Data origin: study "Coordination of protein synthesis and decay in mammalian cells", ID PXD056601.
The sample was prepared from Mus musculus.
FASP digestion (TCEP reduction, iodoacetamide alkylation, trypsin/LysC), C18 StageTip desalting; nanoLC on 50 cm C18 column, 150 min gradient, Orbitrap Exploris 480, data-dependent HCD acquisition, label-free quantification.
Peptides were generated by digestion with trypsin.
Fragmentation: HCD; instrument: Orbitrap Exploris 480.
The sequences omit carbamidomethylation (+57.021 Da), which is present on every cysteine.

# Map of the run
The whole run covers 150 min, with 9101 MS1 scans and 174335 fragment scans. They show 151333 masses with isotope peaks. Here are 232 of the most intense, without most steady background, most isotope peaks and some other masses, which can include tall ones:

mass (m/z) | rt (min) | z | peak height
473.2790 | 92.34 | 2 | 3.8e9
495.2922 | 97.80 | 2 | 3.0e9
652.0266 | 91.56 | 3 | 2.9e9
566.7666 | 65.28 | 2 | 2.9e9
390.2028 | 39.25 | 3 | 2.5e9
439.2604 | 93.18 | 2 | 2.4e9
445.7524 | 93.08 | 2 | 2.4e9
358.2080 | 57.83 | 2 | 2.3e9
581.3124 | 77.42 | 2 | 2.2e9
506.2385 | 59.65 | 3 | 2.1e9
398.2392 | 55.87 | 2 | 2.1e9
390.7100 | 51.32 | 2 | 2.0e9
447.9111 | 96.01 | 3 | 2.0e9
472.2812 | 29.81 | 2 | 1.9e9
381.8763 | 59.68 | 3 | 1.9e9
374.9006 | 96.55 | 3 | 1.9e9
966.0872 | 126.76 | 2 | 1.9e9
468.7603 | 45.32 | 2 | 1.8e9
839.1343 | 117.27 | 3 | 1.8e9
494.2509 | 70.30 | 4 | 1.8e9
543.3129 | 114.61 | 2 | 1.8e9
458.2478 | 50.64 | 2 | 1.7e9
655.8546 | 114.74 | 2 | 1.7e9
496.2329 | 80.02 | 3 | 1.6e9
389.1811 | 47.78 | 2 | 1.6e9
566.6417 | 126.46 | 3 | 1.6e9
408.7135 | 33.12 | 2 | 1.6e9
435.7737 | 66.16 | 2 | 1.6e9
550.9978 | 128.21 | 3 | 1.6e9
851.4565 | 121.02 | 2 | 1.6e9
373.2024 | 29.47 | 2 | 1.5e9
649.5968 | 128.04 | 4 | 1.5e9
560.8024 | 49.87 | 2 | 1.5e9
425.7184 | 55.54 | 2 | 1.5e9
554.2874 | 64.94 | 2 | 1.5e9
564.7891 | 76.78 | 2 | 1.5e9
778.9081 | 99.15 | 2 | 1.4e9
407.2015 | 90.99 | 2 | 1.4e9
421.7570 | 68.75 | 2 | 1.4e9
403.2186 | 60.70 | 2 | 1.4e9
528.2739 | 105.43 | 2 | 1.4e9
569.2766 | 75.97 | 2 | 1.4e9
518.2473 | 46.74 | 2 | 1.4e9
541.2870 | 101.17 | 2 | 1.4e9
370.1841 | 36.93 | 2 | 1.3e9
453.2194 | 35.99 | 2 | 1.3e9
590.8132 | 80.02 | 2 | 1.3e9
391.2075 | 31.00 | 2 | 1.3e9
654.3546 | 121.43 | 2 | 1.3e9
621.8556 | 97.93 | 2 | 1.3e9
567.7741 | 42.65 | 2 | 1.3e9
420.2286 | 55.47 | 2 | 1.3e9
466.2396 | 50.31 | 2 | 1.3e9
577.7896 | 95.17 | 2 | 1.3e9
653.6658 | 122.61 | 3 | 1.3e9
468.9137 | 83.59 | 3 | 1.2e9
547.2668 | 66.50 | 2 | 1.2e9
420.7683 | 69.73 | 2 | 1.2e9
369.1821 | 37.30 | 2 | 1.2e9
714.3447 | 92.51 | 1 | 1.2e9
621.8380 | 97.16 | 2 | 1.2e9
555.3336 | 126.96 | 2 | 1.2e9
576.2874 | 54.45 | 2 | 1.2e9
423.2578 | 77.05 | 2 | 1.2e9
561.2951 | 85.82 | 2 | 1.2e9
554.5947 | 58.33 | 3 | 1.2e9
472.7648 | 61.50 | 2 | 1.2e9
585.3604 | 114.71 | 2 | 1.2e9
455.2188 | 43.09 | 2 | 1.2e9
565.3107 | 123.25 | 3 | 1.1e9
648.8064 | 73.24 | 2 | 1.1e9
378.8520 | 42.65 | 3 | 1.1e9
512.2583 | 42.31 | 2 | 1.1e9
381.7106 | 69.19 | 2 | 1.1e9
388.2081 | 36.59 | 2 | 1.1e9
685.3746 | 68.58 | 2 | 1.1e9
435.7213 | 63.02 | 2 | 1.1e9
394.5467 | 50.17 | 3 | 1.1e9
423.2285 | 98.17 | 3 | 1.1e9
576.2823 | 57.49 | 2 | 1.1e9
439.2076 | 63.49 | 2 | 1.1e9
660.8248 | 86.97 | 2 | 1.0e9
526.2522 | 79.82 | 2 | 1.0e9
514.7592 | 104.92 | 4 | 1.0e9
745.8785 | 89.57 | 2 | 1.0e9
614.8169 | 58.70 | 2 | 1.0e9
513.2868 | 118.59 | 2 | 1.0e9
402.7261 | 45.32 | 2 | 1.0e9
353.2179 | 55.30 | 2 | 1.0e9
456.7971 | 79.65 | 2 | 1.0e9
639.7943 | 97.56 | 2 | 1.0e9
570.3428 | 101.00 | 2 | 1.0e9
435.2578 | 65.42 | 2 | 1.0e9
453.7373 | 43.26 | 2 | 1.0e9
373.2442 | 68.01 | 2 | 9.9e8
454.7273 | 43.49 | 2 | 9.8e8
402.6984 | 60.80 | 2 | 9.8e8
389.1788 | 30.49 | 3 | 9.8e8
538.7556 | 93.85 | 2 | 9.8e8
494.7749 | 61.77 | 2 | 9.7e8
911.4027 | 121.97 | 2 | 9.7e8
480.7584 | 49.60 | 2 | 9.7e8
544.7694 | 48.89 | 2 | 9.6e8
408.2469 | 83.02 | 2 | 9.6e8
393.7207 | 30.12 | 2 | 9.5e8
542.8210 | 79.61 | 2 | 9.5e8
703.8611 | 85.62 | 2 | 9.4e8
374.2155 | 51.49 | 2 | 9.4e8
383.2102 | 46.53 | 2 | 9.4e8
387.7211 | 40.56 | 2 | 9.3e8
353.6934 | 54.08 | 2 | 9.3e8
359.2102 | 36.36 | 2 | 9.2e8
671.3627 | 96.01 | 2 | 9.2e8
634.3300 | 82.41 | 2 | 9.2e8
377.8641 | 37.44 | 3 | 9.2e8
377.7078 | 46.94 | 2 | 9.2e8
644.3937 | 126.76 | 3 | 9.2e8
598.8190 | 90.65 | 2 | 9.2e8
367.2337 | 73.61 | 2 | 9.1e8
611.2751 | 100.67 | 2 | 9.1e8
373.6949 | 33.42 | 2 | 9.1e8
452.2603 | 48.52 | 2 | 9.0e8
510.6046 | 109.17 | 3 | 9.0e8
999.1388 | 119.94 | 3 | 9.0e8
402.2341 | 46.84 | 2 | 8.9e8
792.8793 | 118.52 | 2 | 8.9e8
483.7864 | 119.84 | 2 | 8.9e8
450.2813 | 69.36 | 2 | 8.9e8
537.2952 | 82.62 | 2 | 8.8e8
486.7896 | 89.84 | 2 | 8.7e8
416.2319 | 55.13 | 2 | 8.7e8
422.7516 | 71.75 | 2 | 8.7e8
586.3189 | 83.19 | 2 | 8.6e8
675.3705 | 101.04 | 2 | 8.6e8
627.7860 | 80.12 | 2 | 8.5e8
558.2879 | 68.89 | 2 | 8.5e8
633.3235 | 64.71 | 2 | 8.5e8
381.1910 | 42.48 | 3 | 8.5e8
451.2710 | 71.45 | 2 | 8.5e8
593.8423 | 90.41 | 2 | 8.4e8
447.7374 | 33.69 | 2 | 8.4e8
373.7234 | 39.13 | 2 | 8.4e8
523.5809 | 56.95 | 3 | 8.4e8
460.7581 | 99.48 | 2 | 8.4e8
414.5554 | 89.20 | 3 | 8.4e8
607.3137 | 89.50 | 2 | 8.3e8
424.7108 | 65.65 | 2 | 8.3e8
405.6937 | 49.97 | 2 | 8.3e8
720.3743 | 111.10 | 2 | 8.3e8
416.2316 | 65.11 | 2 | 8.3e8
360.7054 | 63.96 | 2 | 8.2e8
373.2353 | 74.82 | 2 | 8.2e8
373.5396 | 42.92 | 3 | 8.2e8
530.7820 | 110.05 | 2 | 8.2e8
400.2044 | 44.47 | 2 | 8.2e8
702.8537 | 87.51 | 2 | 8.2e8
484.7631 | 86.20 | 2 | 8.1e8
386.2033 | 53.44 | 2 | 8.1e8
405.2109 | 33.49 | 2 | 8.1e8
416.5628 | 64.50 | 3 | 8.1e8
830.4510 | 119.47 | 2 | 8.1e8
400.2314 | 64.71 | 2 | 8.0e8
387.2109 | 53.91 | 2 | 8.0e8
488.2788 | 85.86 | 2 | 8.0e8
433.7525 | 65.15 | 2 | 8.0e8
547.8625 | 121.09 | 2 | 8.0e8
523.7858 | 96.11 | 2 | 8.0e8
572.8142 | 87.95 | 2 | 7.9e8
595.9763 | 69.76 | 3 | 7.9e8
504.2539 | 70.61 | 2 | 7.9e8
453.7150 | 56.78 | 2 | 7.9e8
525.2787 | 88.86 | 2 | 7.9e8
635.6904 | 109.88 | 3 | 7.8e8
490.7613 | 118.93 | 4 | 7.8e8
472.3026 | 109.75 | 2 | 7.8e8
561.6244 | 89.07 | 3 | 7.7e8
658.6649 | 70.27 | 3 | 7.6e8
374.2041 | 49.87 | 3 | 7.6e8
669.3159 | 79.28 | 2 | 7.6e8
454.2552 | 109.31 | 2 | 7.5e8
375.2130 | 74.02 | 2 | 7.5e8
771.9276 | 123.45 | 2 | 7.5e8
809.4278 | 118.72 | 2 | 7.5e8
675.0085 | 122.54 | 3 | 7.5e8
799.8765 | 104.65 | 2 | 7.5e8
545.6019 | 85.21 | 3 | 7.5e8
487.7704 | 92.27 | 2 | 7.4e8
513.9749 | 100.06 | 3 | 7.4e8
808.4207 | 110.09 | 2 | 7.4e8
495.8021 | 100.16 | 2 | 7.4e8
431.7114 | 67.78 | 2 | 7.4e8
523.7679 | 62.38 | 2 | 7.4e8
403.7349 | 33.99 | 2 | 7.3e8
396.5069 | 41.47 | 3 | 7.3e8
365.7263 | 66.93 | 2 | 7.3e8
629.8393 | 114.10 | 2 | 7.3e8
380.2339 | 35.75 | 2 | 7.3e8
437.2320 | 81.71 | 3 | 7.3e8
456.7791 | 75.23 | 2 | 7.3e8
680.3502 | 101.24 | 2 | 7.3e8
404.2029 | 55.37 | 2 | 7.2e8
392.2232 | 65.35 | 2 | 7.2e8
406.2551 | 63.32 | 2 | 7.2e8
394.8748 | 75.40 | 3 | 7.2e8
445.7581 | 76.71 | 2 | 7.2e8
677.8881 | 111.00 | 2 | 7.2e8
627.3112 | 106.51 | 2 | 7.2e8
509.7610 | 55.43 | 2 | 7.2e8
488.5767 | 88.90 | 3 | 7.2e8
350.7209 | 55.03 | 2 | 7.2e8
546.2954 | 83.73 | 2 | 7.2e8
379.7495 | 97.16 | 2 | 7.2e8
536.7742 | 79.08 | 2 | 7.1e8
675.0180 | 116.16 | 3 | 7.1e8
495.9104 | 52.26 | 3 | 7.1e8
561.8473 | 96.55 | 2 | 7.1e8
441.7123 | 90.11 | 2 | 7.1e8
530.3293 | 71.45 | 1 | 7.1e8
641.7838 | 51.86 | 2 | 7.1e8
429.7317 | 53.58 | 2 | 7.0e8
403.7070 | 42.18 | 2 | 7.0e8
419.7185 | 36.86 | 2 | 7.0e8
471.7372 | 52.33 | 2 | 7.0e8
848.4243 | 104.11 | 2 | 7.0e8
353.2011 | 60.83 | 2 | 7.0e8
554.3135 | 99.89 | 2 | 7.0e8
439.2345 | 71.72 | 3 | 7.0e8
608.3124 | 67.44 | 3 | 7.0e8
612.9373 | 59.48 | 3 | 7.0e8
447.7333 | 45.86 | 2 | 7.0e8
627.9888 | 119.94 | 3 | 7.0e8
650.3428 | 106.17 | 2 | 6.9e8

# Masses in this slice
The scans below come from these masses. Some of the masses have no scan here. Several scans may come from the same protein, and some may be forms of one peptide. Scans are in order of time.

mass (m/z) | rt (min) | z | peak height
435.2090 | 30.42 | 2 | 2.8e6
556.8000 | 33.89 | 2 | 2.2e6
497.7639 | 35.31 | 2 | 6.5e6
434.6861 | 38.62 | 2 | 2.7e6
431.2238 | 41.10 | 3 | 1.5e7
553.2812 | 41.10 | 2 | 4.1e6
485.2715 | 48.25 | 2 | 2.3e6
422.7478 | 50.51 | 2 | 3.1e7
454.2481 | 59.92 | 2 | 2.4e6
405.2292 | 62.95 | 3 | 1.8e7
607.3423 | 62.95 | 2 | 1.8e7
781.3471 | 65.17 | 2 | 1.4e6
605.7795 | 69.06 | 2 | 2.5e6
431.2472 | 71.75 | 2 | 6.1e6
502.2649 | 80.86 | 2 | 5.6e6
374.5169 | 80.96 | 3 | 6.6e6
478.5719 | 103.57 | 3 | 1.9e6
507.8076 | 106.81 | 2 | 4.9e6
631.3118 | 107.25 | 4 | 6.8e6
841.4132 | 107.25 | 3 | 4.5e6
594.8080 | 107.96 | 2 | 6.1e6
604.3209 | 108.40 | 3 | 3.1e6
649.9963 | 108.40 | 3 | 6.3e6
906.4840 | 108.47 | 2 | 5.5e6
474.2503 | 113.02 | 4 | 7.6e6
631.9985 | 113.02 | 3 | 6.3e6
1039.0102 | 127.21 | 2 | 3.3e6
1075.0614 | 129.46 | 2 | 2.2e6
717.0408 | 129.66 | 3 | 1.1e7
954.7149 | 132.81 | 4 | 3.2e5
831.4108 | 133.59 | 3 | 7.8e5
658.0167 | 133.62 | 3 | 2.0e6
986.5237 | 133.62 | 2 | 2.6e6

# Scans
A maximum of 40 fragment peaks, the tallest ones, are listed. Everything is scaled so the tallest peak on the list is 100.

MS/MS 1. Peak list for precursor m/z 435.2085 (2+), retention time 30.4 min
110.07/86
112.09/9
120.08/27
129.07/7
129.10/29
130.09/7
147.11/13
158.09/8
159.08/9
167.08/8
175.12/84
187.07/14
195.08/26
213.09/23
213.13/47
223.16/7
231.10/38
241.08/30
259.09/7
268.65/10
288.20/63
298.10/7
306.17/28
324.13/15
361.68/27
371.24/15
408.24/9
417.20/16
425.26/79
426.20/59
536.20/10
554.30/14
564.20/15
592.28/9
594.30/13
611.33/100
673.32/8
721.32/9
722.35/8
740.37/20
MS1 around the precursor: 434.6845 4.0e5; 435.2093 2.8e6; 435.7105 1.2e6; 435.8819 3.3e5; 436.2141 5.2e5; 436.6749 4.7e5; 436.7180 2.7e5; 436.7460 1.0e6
Annotated peaks: y1 +R = 175.12, y2 +I = 288.20, y3 +H = 425.26, y4 +E = 554.30, y5 +G = 611.33, y5 2+ = 306.17, y6 +E = 740.37, b2 +EE = 259.09, y1-NH3 = 158.09, y4-H2O 2+ = 268.65, y5-NH3 = 594.30, y6-H2O = 722.35, y6-H2O 2+ = 361.68, b2-H2O = 241.08, b3-H2O = 298.10, b5-H2O = 564.20, a2 = 231.10, precursor-H2O 2+ = 426.20, EG-CO internal = 159.08, EG internal = 187.07, GEH internal = 324.13, H immonium = 110.07, R-NH3 immonium = 112.09
Proposed sequence: EEGEHIR
Certainty: 0.99
Protein: Nuclear pore complex protein Nup88 (Nup88, Q8CEC0)

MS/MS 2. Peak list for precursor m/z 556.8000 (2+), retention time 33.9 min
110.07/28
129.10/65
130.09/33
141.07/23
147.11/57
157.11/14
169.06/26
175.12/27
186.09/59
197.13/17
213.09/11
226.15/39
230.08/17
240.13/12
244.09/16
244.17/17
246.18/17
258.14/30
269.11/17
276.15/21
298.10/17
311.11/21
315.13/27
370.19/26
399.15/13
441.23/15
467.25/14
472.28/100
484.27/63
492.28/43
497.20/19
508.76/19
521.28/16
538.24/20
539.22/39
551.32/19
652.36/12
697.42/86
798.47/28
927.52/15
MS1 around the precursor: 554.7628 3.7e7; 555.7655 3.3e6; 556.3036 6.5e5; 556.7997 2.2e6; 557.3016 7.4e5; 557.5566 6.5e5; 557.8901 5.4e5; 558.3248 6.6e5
Annotated peaks: y1 +K = 147.11, y2 +E = 276.15, y4 +PV = 472.28, y6 +PK = 697.42, y7 +T = 798.47, y8 +E = 927.52, y9 2+ +N = 521.28, b2 +AN = 186.09, b3 +E = 315.13, y1-H2O = 129.10, y1-NH3 = 130.09, y2-H2O = 258.14, b2-NH3 = 169.06, b3-NH3 = 298.10, b4-NH3 = 399.15, PV internal = 197.13, PK internal = 226.15, NE internal = 244.09, PKPVE internal = 551.32
Proposed sequence: ANETPKPVEK
Certainty: 0.99
Protein: Protein PRRC2B (Prrc2b, Q7TPM1)

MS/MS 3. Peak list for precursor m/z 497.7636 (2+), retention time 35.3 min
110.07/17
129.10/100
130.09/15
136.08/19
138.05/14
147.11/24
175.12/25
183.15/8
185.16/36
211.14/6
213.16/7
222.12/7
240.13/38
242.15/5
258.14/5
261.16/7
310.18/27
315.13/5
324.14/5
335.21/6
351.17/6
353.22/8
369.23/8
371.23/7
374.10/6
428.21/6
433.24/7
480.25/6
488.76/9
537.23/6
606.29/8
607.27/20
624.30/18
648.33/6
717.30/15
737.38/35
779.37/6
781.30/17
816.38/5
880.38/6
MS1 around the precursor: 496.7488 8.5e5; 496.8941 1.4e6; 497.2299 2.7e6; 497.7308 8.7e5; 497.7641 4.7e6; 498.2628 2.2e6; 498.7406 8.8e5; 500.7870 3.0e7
Annotated peaks: y1 +K = 147.11, y2 +Y = 310.18, y5 +QGE = 624.30, y6 +I = 737.38, y7 2+ +K = 433.24, b2 +EK = 258.14, b3 +I = 371.23, y1-H2O = 129.10, y1-NH3 = 130.09, y5-H2O = 606.29, y5-NH3 = 607.27, b2-H2O = 240.13, b3-H2O = 353.22, precursor-H2O 2+ = 488.76, IQ internal = 242.15, QGE internal = 315.13, IQGE internal = 428.21, Y immonium = 136.08
Proposed sequence: EKIQGEYK
Certainty: 0.85
Other contenders: something unlisted 0.15
Protein: ATP-dependent RNA helicase A (Dhx9, O70133)

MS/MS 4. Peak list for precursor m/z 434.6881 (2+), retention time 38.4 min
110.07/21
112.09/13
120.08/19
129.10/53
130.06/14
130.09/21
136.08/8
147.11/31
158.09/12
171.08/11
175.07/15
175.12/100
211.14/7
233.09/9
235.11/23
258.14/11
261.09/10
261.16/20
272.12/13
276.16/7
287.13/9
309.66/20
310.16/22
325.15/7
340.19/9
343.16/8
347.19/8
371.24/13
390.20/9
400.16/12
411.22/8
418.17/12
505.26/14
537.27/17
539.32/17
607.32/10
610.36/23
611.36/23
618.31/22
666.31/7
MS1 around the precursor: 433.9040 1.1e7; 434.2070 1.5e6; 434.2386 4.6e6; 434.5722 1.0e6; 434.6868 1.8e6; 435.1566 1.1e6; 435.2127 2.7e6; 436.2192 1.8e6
Annotated peaks: y1 +K = 147.11, y3 +GG = 261.16, y4 +E = 390.20, y5 +F = 537.27, y6 +E = 666.31, y1-H2O = 129.10, y1-NH3 = 130.09, a2 = 175.07, F immonium = 120.08
Proposed sequence: DSEFEGGK
Certainty: 0.99
Protein: Nuclear pore complex protein Nup88 (Nup88, Q8CEC0)

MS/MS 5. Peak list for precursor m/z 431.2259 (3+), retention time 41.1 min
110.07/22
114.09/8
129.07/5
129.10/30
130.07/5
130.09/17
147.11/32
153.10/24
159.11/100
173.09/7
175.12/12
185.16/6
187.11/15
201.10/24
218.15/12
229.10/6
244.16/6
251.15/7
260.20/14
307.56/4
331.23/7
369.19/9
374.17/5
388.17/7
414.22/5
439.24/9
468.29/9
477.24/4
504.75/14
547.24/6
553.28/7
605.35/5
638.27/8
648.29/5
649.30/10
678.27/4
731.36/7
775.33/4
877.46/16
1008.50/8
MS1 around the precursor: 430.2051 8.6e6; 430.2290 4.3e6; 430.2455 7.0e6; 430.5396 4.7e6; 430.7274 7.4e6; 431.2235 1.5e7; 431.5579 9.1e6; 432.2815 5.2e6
Annotated peaks: y1 +K = 147.11, y2 +A = 218.15, y3 +L = 331.23, y4 +H = 468.29, y5 +H = 605.35, y8 +GNT = 877.46, y8 2+ = 439.24, y9 +M = 1008.50, y9 2+ = 504.75, y10 2+ +P = 553.28, y10 3+ = 369.19, b2 +SV = 187.11, y1-H2O = 129.10, y1-NH3 = 130.09, a2 = 159.11, PM-CO internal = 201.10, PM internal = 229.10, HL internal = 251.15, PMGNTH internal = 638.27, H immonium = 110.07
Proposed sequence: SVPMGNTHHLAK
Certainty: 0.99
Protein: Importin-4 (Ipo4, Q8VI75)

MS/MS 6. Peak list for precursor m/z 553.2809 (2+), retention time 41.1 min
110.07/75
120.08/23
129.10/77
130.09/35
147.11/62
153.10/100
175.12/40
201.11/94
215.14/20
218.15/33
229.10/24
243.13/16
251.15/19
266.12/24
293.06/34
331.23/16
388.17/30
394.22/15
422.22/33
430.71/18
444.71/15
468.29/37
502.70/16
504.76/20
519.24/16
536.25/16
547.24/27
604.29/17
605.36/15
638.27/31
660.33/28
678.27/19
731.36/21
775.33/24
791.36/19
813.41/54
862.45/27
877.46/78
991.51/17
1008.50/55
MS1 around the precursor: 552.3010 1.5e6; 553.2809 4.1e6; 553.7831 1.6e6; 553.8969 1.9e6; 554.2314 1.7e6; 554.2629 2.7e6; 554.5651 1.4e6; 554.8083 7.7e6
Compared with scan 5, this peptide measures about 186.11 Da lighter. The two peak together, so the shorter may have broken off the longer in the ion source. The peaks in common include scan 5's y1, y2, y3, y4, y5, y8, y9 and y9 2+.
Annotated peaks: y1 +K = 147.11, y2 +A = 218.15, y3 +L = 331.23, y4 +H = 468.29, y5 +H = 605.36, y8 +GNT = 877.46, y9 +M = 1008.50, y9 2+ = 504.76, b2 +PM = 229.10, b6 = 638.27, b7 +H = 775.33, b7 2+ = 388.17, b8 2+ +L = 444.71, y1-H2O = 129.10, y1-NH3 = 130.09, a2 = 201.11, HL internal = 251.15, H immonium = 110.07
Proposed sequence: PMGNTHHLAK
Certainty: 0.99
Protein: Importin-4 (Ipo4, Q8VI75)

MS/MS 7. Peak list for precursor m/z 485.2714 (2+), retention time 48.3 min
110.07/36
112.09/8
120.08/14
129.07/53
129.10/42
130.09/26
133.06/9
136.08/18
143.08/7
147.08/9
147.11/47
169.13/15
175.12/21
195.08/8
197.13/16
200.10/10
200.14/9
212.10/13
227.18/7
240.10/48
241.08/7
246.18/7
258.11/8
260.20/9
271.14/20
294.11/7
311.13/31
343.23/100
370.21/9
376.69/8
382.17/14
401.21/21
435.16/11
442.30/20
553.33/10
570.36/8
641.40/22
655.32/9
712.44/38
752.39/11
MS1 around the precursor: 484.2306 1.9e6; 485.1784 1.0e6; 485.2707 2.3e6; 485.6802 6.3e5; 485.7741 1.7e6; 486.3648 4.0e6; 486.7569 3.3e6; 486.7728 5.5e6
Annotated peaks: y1 +K = 147.11, y2 +V = 246.18, y3 +P = 343.23, y4 +V = 442.30, y5 +Q = 570.36, y6 +A = 641.40, y7 +A = 712.44, b2 +EQ = 258.11, y1-H2O = 129.10, y1-NH3 = 130.09, y5-NH3 = 553.33, b2-H2O = 240.10, b3-H2O = 311.13, b4-H2O = 382.17, AA internal = 143.08, VP-CO internal = 169.13, VP internal = 197.13, QA internal = 200.10, QAA internal = 271.14, AAQV internal = 370.21
Proposed sequence: EQAAQVPVK
Certainty: 0.99
Protein: Protein PRRC2B (Prrc2b, Q7TPM1)

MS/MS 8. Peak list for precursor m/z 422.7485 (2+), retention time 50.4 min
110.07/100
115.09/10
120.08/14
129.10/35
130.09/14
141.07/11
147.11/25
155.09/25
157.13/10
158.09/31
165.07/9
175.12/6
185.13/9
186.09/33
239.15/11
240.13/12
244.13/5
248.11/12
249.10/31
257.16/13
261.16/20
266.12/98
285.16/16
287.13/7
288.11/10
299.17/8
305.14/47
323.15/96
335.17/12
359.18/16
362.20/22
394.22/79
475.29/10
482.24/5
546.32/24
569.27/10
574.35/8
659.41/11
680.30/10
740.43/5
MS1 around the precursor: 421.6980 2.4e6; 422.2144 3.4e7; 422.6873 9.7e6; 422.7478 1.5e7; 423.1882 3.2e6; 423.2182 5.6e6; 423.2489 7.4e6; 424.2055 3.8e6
Annotated peaks: y1 +K = 147.11, y2 +N = 261.16, y3 +T = 362.20, y4 +I = 475.29, y5 +A = 546.32, y6 +I = 659.41, b2 +NA = 186.09, b3 +I = 299.17, y1-H2O = 129.10, y1-NH3 = 130.09, y2-NH3 = 244.13, a2 = 158.09
Proposed sequence: NAIAITNK
Certainty: 0.99
Protein: Stromal membrane-associated protein 1 (Smap1, Q91VZ6)

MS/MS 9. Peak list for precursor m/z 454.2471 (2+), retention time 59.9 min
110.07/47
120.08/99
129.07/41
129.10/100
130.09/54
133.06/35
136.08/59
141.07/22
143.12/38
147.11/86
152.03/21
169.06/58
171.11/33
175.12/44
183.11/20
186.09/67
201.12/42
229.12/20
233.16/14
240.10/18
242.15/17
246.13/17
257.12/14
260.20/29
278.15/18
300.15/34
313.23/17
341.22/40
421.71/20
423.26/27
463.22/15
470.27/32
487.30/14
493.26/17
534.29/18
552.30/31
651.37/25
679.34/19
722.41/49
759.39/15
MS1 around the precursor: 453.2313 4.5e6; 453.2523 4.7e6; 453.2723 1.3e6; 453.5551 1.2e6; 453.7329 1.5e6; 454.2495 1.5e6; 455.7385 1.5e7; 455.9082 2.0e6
Annotated peaks: y1 +K = 147.11, y2 +L = 260.20, y3 +Y = 423.26, y4 +E = 552.30, y5 +V = 651.37, y6 +A = 722.41, b2 +GQ = 186.09, b3 +A = 257.12, y1-H2O = 129.10, y1-NH3 = 130.09, y4-H2O = 534.29, b2-NH3 = 169.06, b3-NH3 = 240.10, AVE internal = 300.15, AVEY internal = 463.22, Y immonium = 136.08
Proposed sequence: GQAVEYLK
Certainty: 0.99
Protein: VIP36-like protein (Lman2l, P59481)

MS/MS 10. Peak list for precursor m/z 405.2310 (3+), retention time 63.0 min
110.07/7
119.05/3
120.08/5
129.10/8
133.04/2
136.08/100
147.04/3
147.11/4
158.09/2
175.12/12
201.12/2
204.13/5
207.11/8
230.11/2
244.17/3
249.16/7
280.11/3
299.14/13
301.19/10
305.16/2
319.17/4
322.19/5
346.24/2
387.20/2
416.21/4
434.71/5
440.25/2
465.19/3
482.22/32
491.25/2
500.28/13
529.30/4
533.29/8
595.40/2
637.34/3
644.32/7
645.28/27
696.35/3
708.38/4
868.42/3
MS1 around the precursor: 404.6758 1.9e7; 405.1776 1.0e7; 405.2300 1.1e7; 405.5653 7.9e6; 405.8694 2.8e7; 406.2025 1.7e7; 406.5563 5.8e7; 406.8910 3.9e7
Annotated peaks: y1 +K = 147.11, y2 +P = 244.17, y3 +G = 301.19, y4 +D = 416.21, y5 +L = 529.30, y6 +D = 644.32, y1-H2O = 129.10, b4-NH3 = 440.25
Proposed sequence: KVTQLDLDGPK
Certainty: 0.90
Protein: 28 kDa heat- and acid-stable phosphoprotein (Pdap1, Q3UHX2)

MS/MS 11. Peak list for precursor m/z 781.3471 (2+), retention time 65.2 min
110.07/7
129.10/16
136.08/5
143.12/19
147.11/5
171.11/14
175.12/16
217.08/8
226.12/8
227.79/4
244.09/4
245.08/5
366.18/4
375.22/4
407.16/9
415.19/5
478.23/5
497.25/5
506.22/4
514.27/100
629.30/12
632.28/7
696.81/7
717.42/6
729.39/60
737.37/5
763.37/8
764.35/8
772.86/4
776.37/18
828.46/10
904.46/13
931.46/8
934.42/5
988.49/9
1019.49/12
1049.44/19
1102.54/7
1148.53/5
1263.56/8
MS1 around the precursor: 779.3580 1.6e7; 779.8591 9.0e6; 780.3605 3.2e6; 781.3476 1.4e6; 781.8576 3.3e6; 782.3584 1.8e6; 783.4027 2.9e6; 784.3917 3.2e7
Annotated peaks: y1 +R = 175.12, y6 = 729.39, y7 +V = 828.46, y8 +C = 988.49, y9 +N = 1102.54, b2 +SE = 217.08, y3-NH3 = 415.19
Proposed sequence: SEDQNCVPSLQER
Certainty: 0.99
Protein: Protein PRRC2B (Prrc2b, Q7TPM1)

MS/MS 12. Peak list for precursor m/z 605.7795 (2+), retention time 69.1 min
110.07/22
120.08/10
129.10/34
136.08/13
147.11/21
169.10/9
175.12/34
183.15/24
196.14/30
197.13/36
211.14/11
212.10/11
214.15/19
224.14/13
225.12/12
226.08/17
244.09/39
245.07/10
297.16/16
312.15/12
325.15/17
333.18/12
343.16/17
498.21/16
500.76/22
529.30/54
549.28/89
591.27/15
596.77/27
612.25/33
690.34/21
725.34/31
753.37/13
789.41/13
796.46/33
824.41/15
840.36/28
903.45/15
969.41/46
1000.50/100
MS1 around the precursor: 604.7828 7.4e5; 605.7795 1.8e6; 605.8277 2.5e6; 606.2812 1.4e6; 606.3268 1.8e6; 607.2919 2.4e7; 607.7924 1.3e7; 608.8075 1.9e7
Annotated peaks: y1 +R = 175.12, y3 +YC = 498.21, y4 +N = 612.25, y5 +L = 725.34, y6 +D = 840.36, y7 +E = 969.41, b2-H2O = 224.14, b2-NH3 = 225.12, a2 = 214.15, precursor-H2O 2+ = 596.77, DLN internal = 343.16, Y immonium = 136.08
Proposed sequence: QLEDLNYCR
Certainty: 0.99
Protein: Nuclear pore complex protein Nup88 (Nup88, Q8CEC0)
Apparently also in the isolation window: LPPNVVEESAR [z=2] - b2 = 211.14, y5 = 591.27, y6 = 690.34, y7 = 789.41, y8 = 903.45, y9 = 1000.50

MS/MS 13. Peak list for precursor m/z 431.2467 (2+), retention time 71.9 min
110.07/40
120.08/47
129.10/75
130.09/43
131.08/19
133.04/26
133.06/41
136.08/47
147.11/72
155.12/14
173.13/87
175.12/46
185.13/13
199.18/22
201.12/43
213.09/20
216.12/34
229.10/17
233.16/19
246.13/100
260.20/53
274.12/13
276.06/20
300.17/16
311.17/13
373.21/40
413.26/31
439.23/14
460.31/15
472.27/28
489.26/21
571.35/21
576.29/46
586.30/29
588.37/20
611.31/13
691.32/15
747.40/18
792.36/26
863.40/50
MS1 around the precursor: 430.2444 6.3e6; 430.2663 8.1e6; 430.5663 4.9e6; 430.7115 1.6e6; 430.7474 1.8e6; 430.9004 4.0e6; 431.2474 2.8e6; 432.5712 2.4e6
Annotated peaks: y1 +K = 147.11, y2 +L = 260.20, y4 +SI = 460.31, y5 +Q = 588.37, b2 +CI = 274.12, y1-H2O = 129.10, y1-NH3 = 130.09, y5-NH3 = 571.35, a1 = 133.04, a2 = 246.13
Proposed sequence: CIQSILK
Certainty: 0.99
Protein: Nuclear pore complex protein Nup88 (Nup88, Q8CEC0)
Apparently also in the isolation window: LSIIATDHTYR [z=3] - y1 = 175.12, b2 = 201.12, y3 = 439.23, y4 = 576.29, y5 = 691.32, y6 = 792.36, y7 = 863.40

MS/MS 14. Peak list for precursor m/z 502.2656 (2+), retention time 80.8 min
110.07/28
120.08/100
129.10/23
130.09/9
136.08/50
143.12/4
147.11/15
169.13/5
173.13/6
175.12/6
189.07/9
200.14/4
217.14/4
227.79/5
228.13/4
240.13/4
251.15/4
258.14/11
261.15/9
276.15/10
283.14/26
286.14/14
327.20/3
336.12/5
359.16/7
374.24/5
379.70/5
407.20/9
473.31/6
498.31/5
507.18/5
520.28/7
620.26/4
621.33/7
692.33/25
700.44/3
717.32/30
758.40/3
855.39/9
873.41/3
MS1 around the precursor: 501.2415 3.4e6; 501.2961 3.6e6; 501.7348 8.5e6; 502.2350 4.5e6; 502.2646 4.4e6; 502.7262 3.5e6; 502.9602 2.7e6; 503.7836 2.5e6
Annotated peaks: y1 +K = 147.11, y2 +N = 261.15, y3 +L = 374.24, y4 +V = 473.31, y6 +NI = 700.44, y1-H2O = 129.10, y1-NH3 = 130.09
Proposed sequence: DGMNIVLNK
Certainty: 0.90
Protein: Integrator complex subunit 3 (Ints3, Q7TPD0)

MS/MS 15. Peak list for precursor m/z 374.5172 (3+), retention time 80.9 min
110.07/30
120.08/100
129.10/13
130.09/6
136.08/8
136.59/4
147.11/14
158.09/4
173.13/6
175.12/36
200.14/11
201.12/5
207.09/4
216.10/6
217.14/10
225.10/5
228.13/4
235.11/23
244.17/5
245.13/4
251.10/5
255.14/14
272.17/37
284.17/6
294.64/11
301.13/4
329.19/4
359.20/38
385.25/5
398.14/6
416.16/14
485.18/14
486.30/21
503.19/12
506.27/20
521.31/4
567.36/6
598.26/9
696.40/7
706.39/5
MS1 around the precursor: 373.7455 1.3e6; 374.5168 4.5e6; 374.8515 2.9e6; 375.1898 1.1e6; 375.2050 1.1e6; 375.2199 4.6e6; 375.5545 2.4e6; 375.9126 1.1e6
Annotated peaks: y1 +R = 175.12, y2 +P = 272.17, y2 2+ = 136.59, y3 +S = 359.20, y4 +F = 506.27, y6 +SL = 706.39, b3 +DYH = 416.16, b4 +S = 503.19, y1-NH3 = 158.09, y2-NH3 = 255.14, b3-H2O = 398.14, b4-H2O = 485.18, b5-H2O = 598.26, a2 = 251.10, SL-CO internal = 173.13, SL internal = 201.12, HS-H2O internal = 207.09, HS internal = 225.10, FS internal = 235.11, YH internal = 301.13, H immonium = 110.07, F immonium = 120.08, Y immonium = 136.08
Proposed sequence: DYHSLFSPR
Certainty: 0.99
Protein: Paxillin (Pxn, Q8VI36)

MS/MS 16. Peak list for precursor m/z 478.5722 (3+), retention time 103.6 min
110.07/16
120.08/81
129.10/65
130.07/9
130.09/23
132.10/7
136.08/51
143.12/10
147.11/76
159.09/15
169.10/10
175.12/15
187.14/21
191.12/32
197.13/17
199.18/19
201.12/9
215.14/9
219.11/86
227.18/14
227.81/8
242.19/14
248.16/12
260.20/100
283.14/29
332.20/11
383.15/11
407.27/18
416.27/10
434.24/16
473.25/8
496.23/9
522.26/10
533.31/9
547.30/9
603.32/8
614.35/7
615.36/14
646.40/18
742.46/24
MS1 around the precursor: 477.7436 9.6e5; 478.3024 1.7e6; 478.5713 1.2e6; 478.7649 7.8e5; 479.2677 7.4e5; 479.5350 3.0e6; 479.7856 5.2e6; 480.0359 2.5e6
Annotated peaks: y1 +R = 175.12, y3 +LQ = 416.27, y4 +M = 547.30, b3 +MHN = 383.15, b4 +I = 496.23, H immonium = 110.07, Y immonium = 136.08
Proposed sequence: MHNIVEYMLQR
Certainty: 0.70
Other contenders: something unlisted 0.30
Protein: Transportin-1 (Tnpo1, Q8BFY9), if the peptide is right

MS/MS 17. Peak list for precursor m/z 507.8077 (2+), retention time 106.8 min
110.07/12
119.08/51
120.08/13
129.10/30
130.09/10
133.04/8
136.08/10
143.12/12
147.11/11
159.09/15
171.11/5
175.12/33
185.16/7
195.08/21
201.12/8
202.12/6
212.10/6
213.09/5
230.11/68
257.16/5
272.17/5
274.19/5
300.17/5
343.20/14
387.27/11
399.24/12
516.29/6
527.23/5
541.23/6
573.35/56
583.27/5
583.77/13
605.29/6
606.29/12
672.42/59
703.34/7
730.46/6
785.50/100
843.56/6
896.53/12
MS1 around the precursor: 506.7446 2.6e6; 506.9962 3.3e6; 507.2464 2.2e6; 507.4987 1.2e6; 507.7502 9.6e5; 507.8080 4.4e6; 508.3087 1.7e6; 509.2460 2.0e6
Annotated peaks: y1 +R = 175.12, y2 +V = 274.19, y3 +L = 387.27, y4 +W = 573.35, y5 +V = 672.42, y6 +L = 785.50, b2 +TQ = 230.11, b3 +L = 343.20, y2-NH3 = 257.16, y7-NH3 = 896.53, b2-H2O = 212.10, b2-NH3 = 213.09, a2 = 202.12, LVW internal = 399.24, W immonium = 159.09
Proposed sequence: TQLVWLVR
Certainty: 0.99
Protein: Integrator complex subunit 3 (Ints3, Q7TPD0)

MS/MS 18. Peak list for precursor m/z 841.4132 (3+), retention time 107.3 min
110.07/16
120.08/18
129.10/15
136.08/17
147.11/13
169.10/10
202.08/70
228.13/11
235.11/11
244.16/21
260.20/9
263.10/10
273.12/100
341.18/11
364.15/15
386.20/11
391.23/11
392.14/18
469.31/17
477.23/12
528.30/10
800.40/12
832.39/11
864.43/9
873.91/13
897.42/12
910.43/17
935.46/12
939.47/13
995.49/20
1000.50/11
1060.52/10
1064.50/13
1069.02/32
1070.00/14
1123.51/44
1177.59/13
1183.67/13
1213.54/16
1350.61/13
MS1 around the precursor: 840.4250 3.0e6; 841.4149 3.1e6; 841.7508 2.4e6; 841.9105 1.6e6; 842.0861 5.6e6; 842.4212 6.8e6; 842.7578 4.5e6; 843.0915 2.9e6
Annotated peaks: y1 +K = 147.11, y2 +P = 244.16, y3 +F = 391.23, y4 +H = 528.30, y8 = 939.47, y11 +GGC = 1213.54, y12 +H = 1350.61, y15 2+ +LAE = 832.39, y17 2+ +GV = 910.43, y19 2+ +GL = 995.49, y20 2+ +F = 1069.02, b2 +SN = 202.08, b3 +A = 273.12, b4 +I = 386.20, y1-H2O = 129.10, PA internal = 169.10, GLG internal = 228.13, H immonium = 110.07, F immonium = 120.08
Proposed sequence: SNAIFGLGVLAEHGGCPAQDHFPK
Certainty: 0.99
Protein: Importin-4 (Ipo4, Q8VI75)
Apparently also in the isolation window: YAELLVSQGVVNQPEYEEEISK [z=3] - b2 = 235.11, b3 = 364.15, b4 = 477.23, y7 = 897.42, y9 = 1123.51

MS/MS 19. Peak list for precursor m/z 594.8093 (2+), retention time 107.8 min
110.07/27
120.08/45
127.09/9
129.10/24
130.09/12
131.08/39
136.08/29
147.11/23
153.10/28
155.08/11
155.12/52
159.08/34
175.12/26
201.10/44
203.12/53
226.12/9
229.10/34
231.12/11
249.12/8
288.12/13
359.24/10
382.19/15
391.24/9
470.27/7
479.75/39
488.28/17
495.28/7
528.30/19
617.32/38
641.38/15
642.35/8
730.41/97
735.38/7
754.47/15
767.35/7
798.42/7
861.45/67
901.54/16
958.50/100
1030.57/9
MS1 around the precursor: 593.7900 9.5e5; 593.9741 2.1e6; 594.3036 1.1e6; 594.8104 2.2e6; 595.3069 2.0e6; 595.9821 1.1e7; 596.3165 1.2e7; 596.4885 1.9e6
Annotated peaks: y1 +R = 175.12, y3 +AL = 359.24, y4 +E = 488.28, y5 +E = 617.32, y6 +L = 730.41, y7 +M = 861.45, y8 +P = 958.50, y8 2+ = 479.75, b2 +VM = 231.12, y4-H2O = 470.27, a2 = 203.12, MP-CO internal = 201.10, MP internal = 229.10
Proposed sequence: VMPMLEEALR
Certainty: 0.99
Protein: Importin-4 (Ipo4, Q8VI75)

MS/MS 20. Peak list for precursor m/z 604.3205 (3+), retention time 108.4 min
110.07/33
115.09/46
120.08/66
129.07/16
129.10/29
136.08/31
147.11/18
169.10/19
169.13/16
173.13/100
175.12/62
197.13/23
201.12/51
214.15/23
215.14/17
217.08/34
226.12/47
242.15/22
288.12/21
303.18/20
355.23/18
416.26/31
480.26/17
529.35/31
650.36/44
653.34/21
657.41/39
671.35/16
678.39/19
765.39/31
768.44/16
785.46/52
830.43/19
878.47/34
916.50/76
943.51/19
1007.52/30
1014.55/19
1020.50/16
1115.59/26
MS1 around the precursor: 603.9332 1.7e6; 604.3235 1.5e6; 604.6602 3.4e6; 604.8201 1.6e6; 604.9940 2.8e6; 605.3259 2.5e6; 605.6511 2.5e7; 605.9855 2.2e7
Annotated peaks: y1 +R = 175.12, y2 +Q = 303.18, y3 +I = 416.26, y4 +L = 529.35, y5 +Q = 657.41, y6 +Q = 785.46, y7 +M = 916.50, y6-NH3 = 768.44, a2 = 197.13, QLI internal = 355.23
Proposed sequence: (-17.03)-QLIM(+15.99)ANPQMQQLIQR
Certainty: 0.90
Protein: Ubiquilin-1 (Ubqln1, Q8R317) (or a close relative)

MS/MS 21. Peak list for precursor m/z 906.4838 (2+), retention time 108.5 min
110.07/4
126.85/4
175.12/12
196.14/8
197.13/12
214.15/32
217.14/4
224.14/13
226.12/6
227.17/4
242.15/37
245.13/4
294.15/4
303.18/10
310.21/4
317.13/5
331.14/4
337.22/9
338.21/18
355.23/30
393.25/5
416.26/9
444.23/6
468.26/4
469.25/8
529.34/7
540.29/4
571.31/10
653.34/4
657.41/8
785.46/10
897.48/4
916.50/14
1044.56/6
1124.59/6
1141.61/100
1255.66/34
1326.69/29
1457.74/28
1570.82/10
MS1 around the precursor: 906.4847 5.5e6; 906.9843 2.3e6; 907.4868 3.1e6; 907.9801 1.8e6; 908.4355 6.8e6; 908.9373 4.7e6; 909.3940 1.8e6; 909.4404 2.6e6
Relative to scan 20, the neutral mass is about 1.01 Da heavier. Recurring here: that scan's y1, y2, y3, y4, y5, y6 and y7.
Annotated peaks: y1 +R = 175.12, y2 +Q = 303.18, y3 +I = 416.26, y4 +L = 529.34, y5 +Q = 657.41, y6 +Q = 785.46, y7 +M = 916.50, y8 +Q = 1044.56, y9 +P = 1141.61, y9 2+ = 571.31, y10 +N = 1255.66, y11 +A = 1326.69, y12 +M = 1457.74, y13 +I = 1570.82, b2 +QL = 242.15, b3 +I = 355.23, y9-NH3 = 1124.59, b2-H2O = 224.14, b3-H2O = 337.22, b3-NH3 = 338.21, b4-H2O = 468.26, b4-NH3 = 469.25, b5-NH3 = 540.29, b6-H2O = 653.34, a2 = 214.15, precursor-H2O 2+ = 897.48, IM-CO internal = 217.14, PQ internal = 226.12, LI internal = 227.17, IM internal = 245.13, MAN internal = 317.13
Proposed sequence: QLIMANPQMQQLIQR
Certainty: 0.99
Protein: Ubiquilin-1 (Ubqln1, Q8R317) (or a close relative)

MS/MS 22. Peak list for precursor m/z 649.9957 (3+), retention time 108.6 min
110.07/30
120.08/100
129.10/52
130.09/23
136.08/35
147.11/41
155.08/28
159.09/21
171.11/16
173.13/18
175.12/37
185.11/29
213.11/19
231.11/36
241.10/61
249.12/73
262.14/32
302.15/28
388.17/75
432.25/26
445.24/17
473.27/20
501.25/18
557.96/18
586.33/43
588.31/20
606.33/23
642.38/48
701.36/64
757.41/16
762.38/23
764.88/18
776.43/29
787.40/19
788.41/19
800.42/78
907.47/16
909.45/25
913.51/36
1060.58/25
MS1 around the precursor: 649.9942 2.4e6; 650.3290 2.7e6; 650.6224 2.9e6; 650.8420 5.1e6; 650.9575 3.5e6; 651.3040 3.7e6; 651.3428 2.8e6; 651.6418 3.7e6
Annotated peaks: -
Proposed sequence: unassigned

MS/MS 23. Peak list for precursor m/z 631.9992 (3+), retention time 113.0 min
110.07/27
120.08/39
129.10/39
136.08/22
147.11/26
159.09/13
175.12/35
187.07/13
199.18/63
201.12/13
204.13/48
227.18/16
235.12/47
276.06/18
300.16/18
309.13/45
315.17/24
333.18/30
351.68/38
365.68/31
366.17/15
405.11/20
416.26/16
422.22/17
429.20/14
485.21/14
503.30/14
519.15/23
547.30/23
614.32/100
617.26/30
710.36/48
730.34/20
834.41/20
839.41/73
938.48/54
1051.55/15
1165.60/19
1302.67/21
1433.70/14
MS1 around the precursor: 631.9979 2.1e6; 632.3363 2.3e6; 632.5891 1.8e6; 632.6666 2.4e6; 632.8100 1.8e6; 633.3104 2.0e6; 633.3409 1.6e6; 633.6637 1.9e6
Annotated peaks: y1 +R = 175.12, y3 +LQ = 416.26, y4 +M = 547.30, y5 +Y = 710.36, y6 +E = 839.41, y7 +V = 938.48, y8 +I = 1051.55, y9 +N = 1165.60, y10 +H = 1302.67, y11 +M = 1433.70, y13 2+ +PH = 834.41, b2 +LL = 227.18, b7 2+ = 422.22, a2 = 199.18, PH internal = 235.12, PHMHN internal = 617.26, PHMHNI internal = 730.34, H immonium = 110.07, Y immonium = 136.08
Proposed sequence: LLPHMHNIVEYMLQR
Certainty: 0.99
Protein: Transportin-1 (Tnpo1, Q8BFY9)

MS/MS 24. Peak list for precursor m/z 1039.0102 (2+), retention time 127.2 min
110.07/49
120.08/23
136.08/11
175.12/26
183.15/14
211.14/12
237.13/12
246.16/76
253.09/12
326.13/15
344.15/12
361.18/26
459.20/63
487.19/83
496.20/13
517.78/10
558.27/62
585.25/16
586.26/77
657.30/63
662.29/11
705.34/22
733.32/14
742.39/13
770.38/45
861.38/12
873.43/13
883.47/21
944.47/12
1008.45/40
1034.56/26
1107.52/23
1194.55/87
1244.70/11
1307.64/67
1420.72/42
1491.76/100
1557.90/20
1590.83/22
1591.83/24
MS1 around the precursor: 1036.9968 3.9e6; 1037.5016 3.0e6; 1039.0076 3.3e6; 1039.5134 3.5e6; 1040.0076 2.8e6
Annotated peaks: y1 +R = 175.12, y2 +A = 246.16, y3 +D = 361.18, y5 +WD = 662.29, y6 +A = 733.32, y7 +Q = 861.38, y8 +F = 1008.45, y9 +V = 1107.52, y10 +S = 1194.55, y11 +L = 1307.64, y12 +L = 1420.72, y13 +A = 1491.76, y14 +V = 1590.83, b4 = 487.19, b5 +V = 586.26, b6 +A = 657.30, b7 +L = 770.38, b8 +L = 883.47, a4 = 459.20, a5 = 558.27, a7 = 742.39, HV internal = 237.13, DH internal = 253.09, H immonium = 110.07, F immonium = 120.08, y14 isotope = 1591.83
Proposed sequence: FSDHVALLSVFQAWDDAR
Certainty: 0.99
Protein: ATP-dependent RNA helicase A (Dhx9, O70133)

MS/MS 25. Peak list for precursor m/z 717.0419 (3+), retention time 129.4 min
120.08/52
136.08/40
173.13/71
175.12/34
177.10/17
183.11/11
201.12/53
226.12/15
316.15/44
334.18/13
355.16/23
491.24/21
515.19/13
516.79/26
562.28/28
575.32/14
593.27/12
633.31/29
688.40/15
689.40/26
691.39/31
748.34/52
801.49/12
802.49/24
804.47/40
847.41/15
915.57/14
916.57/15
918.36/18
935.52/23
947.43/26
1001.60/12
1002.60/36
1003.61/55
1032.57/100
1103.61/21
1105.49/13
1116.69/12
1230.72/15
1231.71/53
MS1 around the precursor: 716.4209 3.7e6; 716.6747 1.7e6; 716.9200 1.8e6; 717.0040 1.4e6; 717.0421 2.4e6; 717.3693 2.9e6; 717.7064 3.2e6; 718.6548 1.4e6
Annotated peaks: y1 +R = 175.12, y5 = 691.39, y6 +L = 804.47, y7 +M = 935.52, y8 +P = 1032.57, y8 2+ = 516.79, y9 +A = 1103.61, b3 +LGY = 334.18, b5 +VC = 593.27, b8 +PQE = 947.43, PQE internal = 355.16, CPQE internal = 515.19, F immonium = 120.08, Y immonium = 136.08
Proposed sequence: LGYVCPQEVAPMLQQFIR
Certainty: 0.90
Protein: Transportin-1 (Tnpo1, Q8BFY9) (or a close relative)

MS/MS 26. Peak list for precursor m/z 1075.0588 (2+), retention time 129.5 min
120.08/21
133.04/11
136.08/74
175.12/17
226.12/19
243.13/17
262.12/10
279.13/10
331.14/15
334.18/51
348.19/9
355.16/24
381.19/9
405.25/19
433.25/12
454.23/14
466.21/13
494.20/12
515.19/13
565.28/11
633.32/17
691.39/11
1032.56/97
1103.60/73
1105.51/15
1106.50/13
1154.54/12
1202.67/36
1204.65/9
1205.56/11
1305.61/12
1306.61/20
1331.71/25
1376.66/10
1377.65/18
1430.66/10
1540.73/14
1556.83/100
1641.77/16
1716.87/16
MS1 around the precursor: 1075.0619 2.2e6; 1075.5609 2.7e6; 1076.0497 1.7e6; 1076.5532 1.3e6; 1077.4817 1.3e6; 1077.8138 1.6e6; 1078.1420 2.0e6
The same neutral mass as scan 25, at another charge and at about the same time. Shared peaks include scan 25's b3, y1, y5, y8 and y9.
Annotated peaks: y1 +R = 175.12, y5 = 691.39, y8 +PML = 1032.56, y9 +A = 1103.60, y10 +V = 1202.67, y11 +E = 1331.71, y13 +PQ = 1556.83, y14 +C = 1716.87, b3 +LGY = 334.18, b4 +V = 433.25, a4 = 405.25, PQ internal = 226.12, PQE internal = 355.16, PQEV internal = 454.23, CPQE internal = 515.19, F immonium = 120.08, C(cam) immonium = 133.04, Y immonium = 136.08
Proposed sequence: LGYVCPQEVAPMLQQFIR
Certainty: 0.90
Protein: Transportin-1 (Tnpo1, Q8BFY9) (or a close relative)

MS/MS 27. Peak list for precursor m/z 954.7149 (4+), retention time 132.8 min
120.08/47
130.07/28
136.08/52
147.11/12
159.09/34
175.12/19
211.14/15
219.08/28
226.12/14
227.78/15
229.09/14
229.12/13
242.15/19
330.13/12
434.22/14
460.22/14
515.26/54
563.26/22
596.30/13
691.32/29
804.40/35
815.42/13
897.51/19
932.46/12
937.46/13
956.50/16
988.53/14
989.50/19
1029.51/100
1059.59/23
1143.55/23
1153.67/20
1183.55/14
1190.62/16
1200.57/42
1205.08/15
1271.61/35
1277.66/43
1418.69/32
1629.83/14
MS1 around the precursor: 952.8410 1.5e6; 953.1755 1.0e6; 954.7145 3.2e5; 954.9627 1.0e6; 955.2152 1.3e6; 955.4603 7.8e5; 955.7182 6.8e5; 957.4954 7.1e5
Annotated peaks: y1 +R = 175.12, y3 +QM = 434.22, y4 +E = 563.26, y5 +Q = 691.32, y6 +L = 804.40, y7 +Q = 932.46, y8 +P = 1029.51, y8 2+ = 515.26, y9 +N = 1143.55, y10 +G = 1200.57, y11 +A = 1271.61, y12 +F = 1418.69, b2 +SM = 219.08, b4 +LQ = 460.22, b11-H2O = 1183.55, PL internal = 211.14, PQ internal = 226.12, NN internal = 229.09, DL internal = 229.12, LQ internal = 242.15, PQLQE internal = 596.30, F immonium = 120.08
Proposed sequence: SMLQSLSQNPDLAAQMMLNNPLFAGNPQLQEQMR
Certainty: 0.90
Protein: Ubiquilin-1 (Ubqln1, Q8R317)

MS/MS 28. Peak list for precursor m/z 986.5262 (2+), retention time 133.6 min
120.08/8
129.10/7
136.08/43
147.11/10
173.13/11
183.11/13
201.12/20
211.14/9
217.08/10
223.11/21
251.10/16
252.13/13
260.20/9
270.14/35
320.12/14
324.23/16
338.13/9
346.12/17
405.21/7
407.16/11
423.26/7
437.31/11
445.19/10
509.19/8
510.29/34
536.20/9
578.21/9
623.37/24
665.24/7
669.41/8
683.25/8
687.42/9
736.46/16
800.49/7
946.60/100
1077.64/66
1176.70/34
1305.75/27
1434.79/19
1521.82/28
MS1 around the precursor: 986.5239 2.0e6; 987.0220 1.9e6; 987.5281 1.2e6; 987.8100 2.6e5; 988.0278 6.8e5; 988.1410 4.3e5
Annotated peaks: y1 +K = 147.11, y2 +L = 260.20, y3 +Y = 423.26, y4 +S = 510.29, y5 +L = 623.37, y6 +L = 736.46, y8 +PL = 946.60, y9 +M = 1077.64, y10 +V = 1176.70, y11 +E = 1305.75, y12 +E = 1434.79, y13 +S = 1521.82, b2 +IS = 201.12, y1-H2O = 129.10, b2-H2O = 183.11, b3-H2O = 270.14, a2 = 173.13, PL internal = 211.14, SE internal = 217.08, SY-CO internal = 223.11, SY internal = 251.10, SSY-H2O internal = 320.12, PLL internal = 324.23, SSY internal = 338.13, SEE internal = 346.12, PLLL internal = 437.31, YSEE internal = 509.19, Y immonium = 136.08
Proposed sequence: ISSYSEEVMPLLLSYLK
Certainty: 0.99
Protein: Importin-4 (Ipo4, Q8VI75)

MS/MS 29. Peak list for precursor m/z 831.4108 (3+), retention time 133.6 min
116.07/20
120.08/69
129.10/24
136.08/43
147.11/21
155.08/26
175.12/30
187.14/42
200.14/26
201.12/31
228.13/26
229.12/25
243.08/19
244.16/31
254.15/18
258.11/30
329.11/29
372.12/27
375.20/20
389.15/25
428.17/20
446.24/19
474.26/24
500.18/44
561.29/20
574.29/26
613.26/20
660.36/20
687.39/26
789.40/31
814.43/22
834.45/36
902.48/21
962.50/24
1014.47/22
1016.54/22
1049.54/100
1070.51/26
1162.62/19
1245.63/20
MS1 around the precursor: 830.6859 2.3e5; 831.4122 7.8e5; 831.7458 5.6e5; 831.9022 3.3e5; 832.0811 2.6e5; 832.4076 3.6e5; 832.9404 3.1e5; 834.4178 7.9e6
Annotated peaks: y1 +K = 147.11, y2 +P = 244.16, y4 +ET = 474.26, y5 +S = 561.29, y6 +V = 660.36, y7 +E = 789.40, y8 +L = 902.48, y9 +N = 1016.54, y11 +TQ = 1245.63, y1-H2O = 129.10, y4-NH3 2+ = 229.12, b4-H2O = 329.11, b5-H2O = 428.17
Proposed sequence: DSGSVMQDLLTVTQNLEVSETPK selected as M+1
Certainty: 0.85
Other contenders: something unlisted 0.15
Protein: Melanoma-associated antigen D1 (Maged2, Q9ER67)

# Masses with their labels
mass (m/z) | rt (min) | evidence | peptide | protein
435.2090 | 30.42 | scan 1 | EEGEHIR | Nup88
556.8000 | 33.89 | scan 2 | ANETPKPVEK | Prrc2b
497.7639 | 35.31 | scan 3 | EKIQGEYK | Dhx9
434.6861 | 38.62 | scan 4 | DSEFEGGK | Nup88
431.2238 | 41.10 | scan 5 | SVPMGNTHHLAK | Ipo4
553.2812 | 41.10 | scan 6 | PMGNTHHLAK | Ipo4
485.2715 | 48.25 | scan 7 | EQAAQVPVK | Prrc2b
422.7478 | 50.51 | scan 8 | NAIAITNK | Smap1
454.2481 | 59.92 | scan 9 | GQAVEYLK | Lman2l
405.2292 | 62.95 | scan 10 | KVTQLDLDGPK | Pdap1
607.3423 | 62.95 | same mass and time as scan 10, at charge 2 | KVTQLDLDGPK | Pdap1
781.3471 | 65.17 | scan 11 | SEDQNCVPSLQER | Prrc2b
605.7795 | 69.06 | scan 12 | QLEDLNYCR | Nup88
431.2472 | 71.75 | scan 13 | CIQSILK | Nup88
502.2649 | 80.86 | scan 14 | DGMNIVLNK | Ints3
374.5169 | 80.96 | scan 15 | DYHSLFSPR | Pxn
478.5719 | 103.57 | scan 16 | MHNIVEYMLQR (uncertain) | Tnpo1, if the peptide is right
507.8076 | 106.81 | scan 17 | TQLVWLVR | Ints3
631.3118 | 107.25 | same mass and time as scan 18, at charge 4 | SNAIFGLGVLAEHGGCPAQDHFPK | Ipo4
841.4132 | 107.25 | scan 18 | SNAIFGLGVLAEHGGCPAQDHFPK | Ipo4
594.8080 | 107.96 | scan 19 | VMPMLEEALR | Ipo4
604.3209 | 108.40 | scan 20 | (-17.03)-QLIM(+15.99)ANPQMQQLIQR | Ubqln1 (or a close relative)
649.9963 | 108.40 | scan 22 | unknown | -
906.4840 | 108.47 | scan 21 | QLIMANPQMQQLIQR | Ubqln1 (or a close relative)
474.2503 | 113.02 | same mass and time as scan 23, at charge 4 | LLPHMHNIVEYMLQR | Tnpo1
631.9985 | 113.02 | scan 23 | LLPHMHNIVEYMLQR | Tnpo1
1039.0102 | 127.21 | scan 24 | FSDHVALLSVFQAWDDAR | Dhx9
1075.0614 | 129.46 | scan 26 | LGYVCPQEVAPMLQQFIR | Tnpo1 (or a close relative)
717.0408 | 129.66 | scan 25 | LGYVCPQEVAPMLQQFIR | Tnpo1 (or a close relative)
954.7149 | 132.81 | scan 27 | SMLQSLSQNPDLAAQMMLNNPLFAGNPQLQEQMR | Ubqln1
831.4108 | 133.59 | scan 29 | DSGSVMQDLLTVTQNLEVSETPK selected as M+1 | Maged2
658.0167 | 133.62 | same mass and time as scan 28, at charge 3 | ISSYSEEVMPLLLSYLK | Ipo4
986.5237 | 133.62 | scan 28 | ISSYSEEVMPLLLSYLK | Ipo4

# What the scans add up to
- Scans 1, 4, 12 and 13: 4 peptides of Nuclear pore complex protein Nup88 (Nup88, Q8CEC0). These scans cover residues 145-152, 607-615 and 725-738 of its 753 residues.
- Scans 2, 7 and 11: 3 peptides of Protein PRRC2B (Prrc2b, Q7TPM1). These scans cover residues 541-550, 738-750 and 899-907 of its 1486 residues.
- Scans 3 and 24: 2 peptides of ATP-dependent RNA helicase A (Dhx9, O70133). These scans cover residues 194-201 and 914-931 of its 1380 residues.
- Scans 5, 6, 18, 19 and 28: 5 peptides of Importin-4 (Ipo4, Q8VI75). These scans cover residues 353-362, 429-457 and 918-941 of its 1082 residues.
- Scans 14 and 17: 2 peptides of Integrator complex subunit 3 (Ints3, Q7TPD0). These scans cover residues 116-124 and 142-149 of its 1041 residues.
- Scans 20, 21 and 27: 2 peptides of Ubiquilin-1 (Ubqln1, Q8R317). These scans cover residues 198-212 and 396-429 of its 582 residues. 1 of the peptides could also come from a close relative.
- Scans 23, 25 and 26: 2 peptides of Transportin-1 (Tnpo1, Q8BFY9). These scans cover residues 258-272 and 786-803 of its 898 residues. 1 of the peptides could also come from a close relative. Scan 16 may belong here too.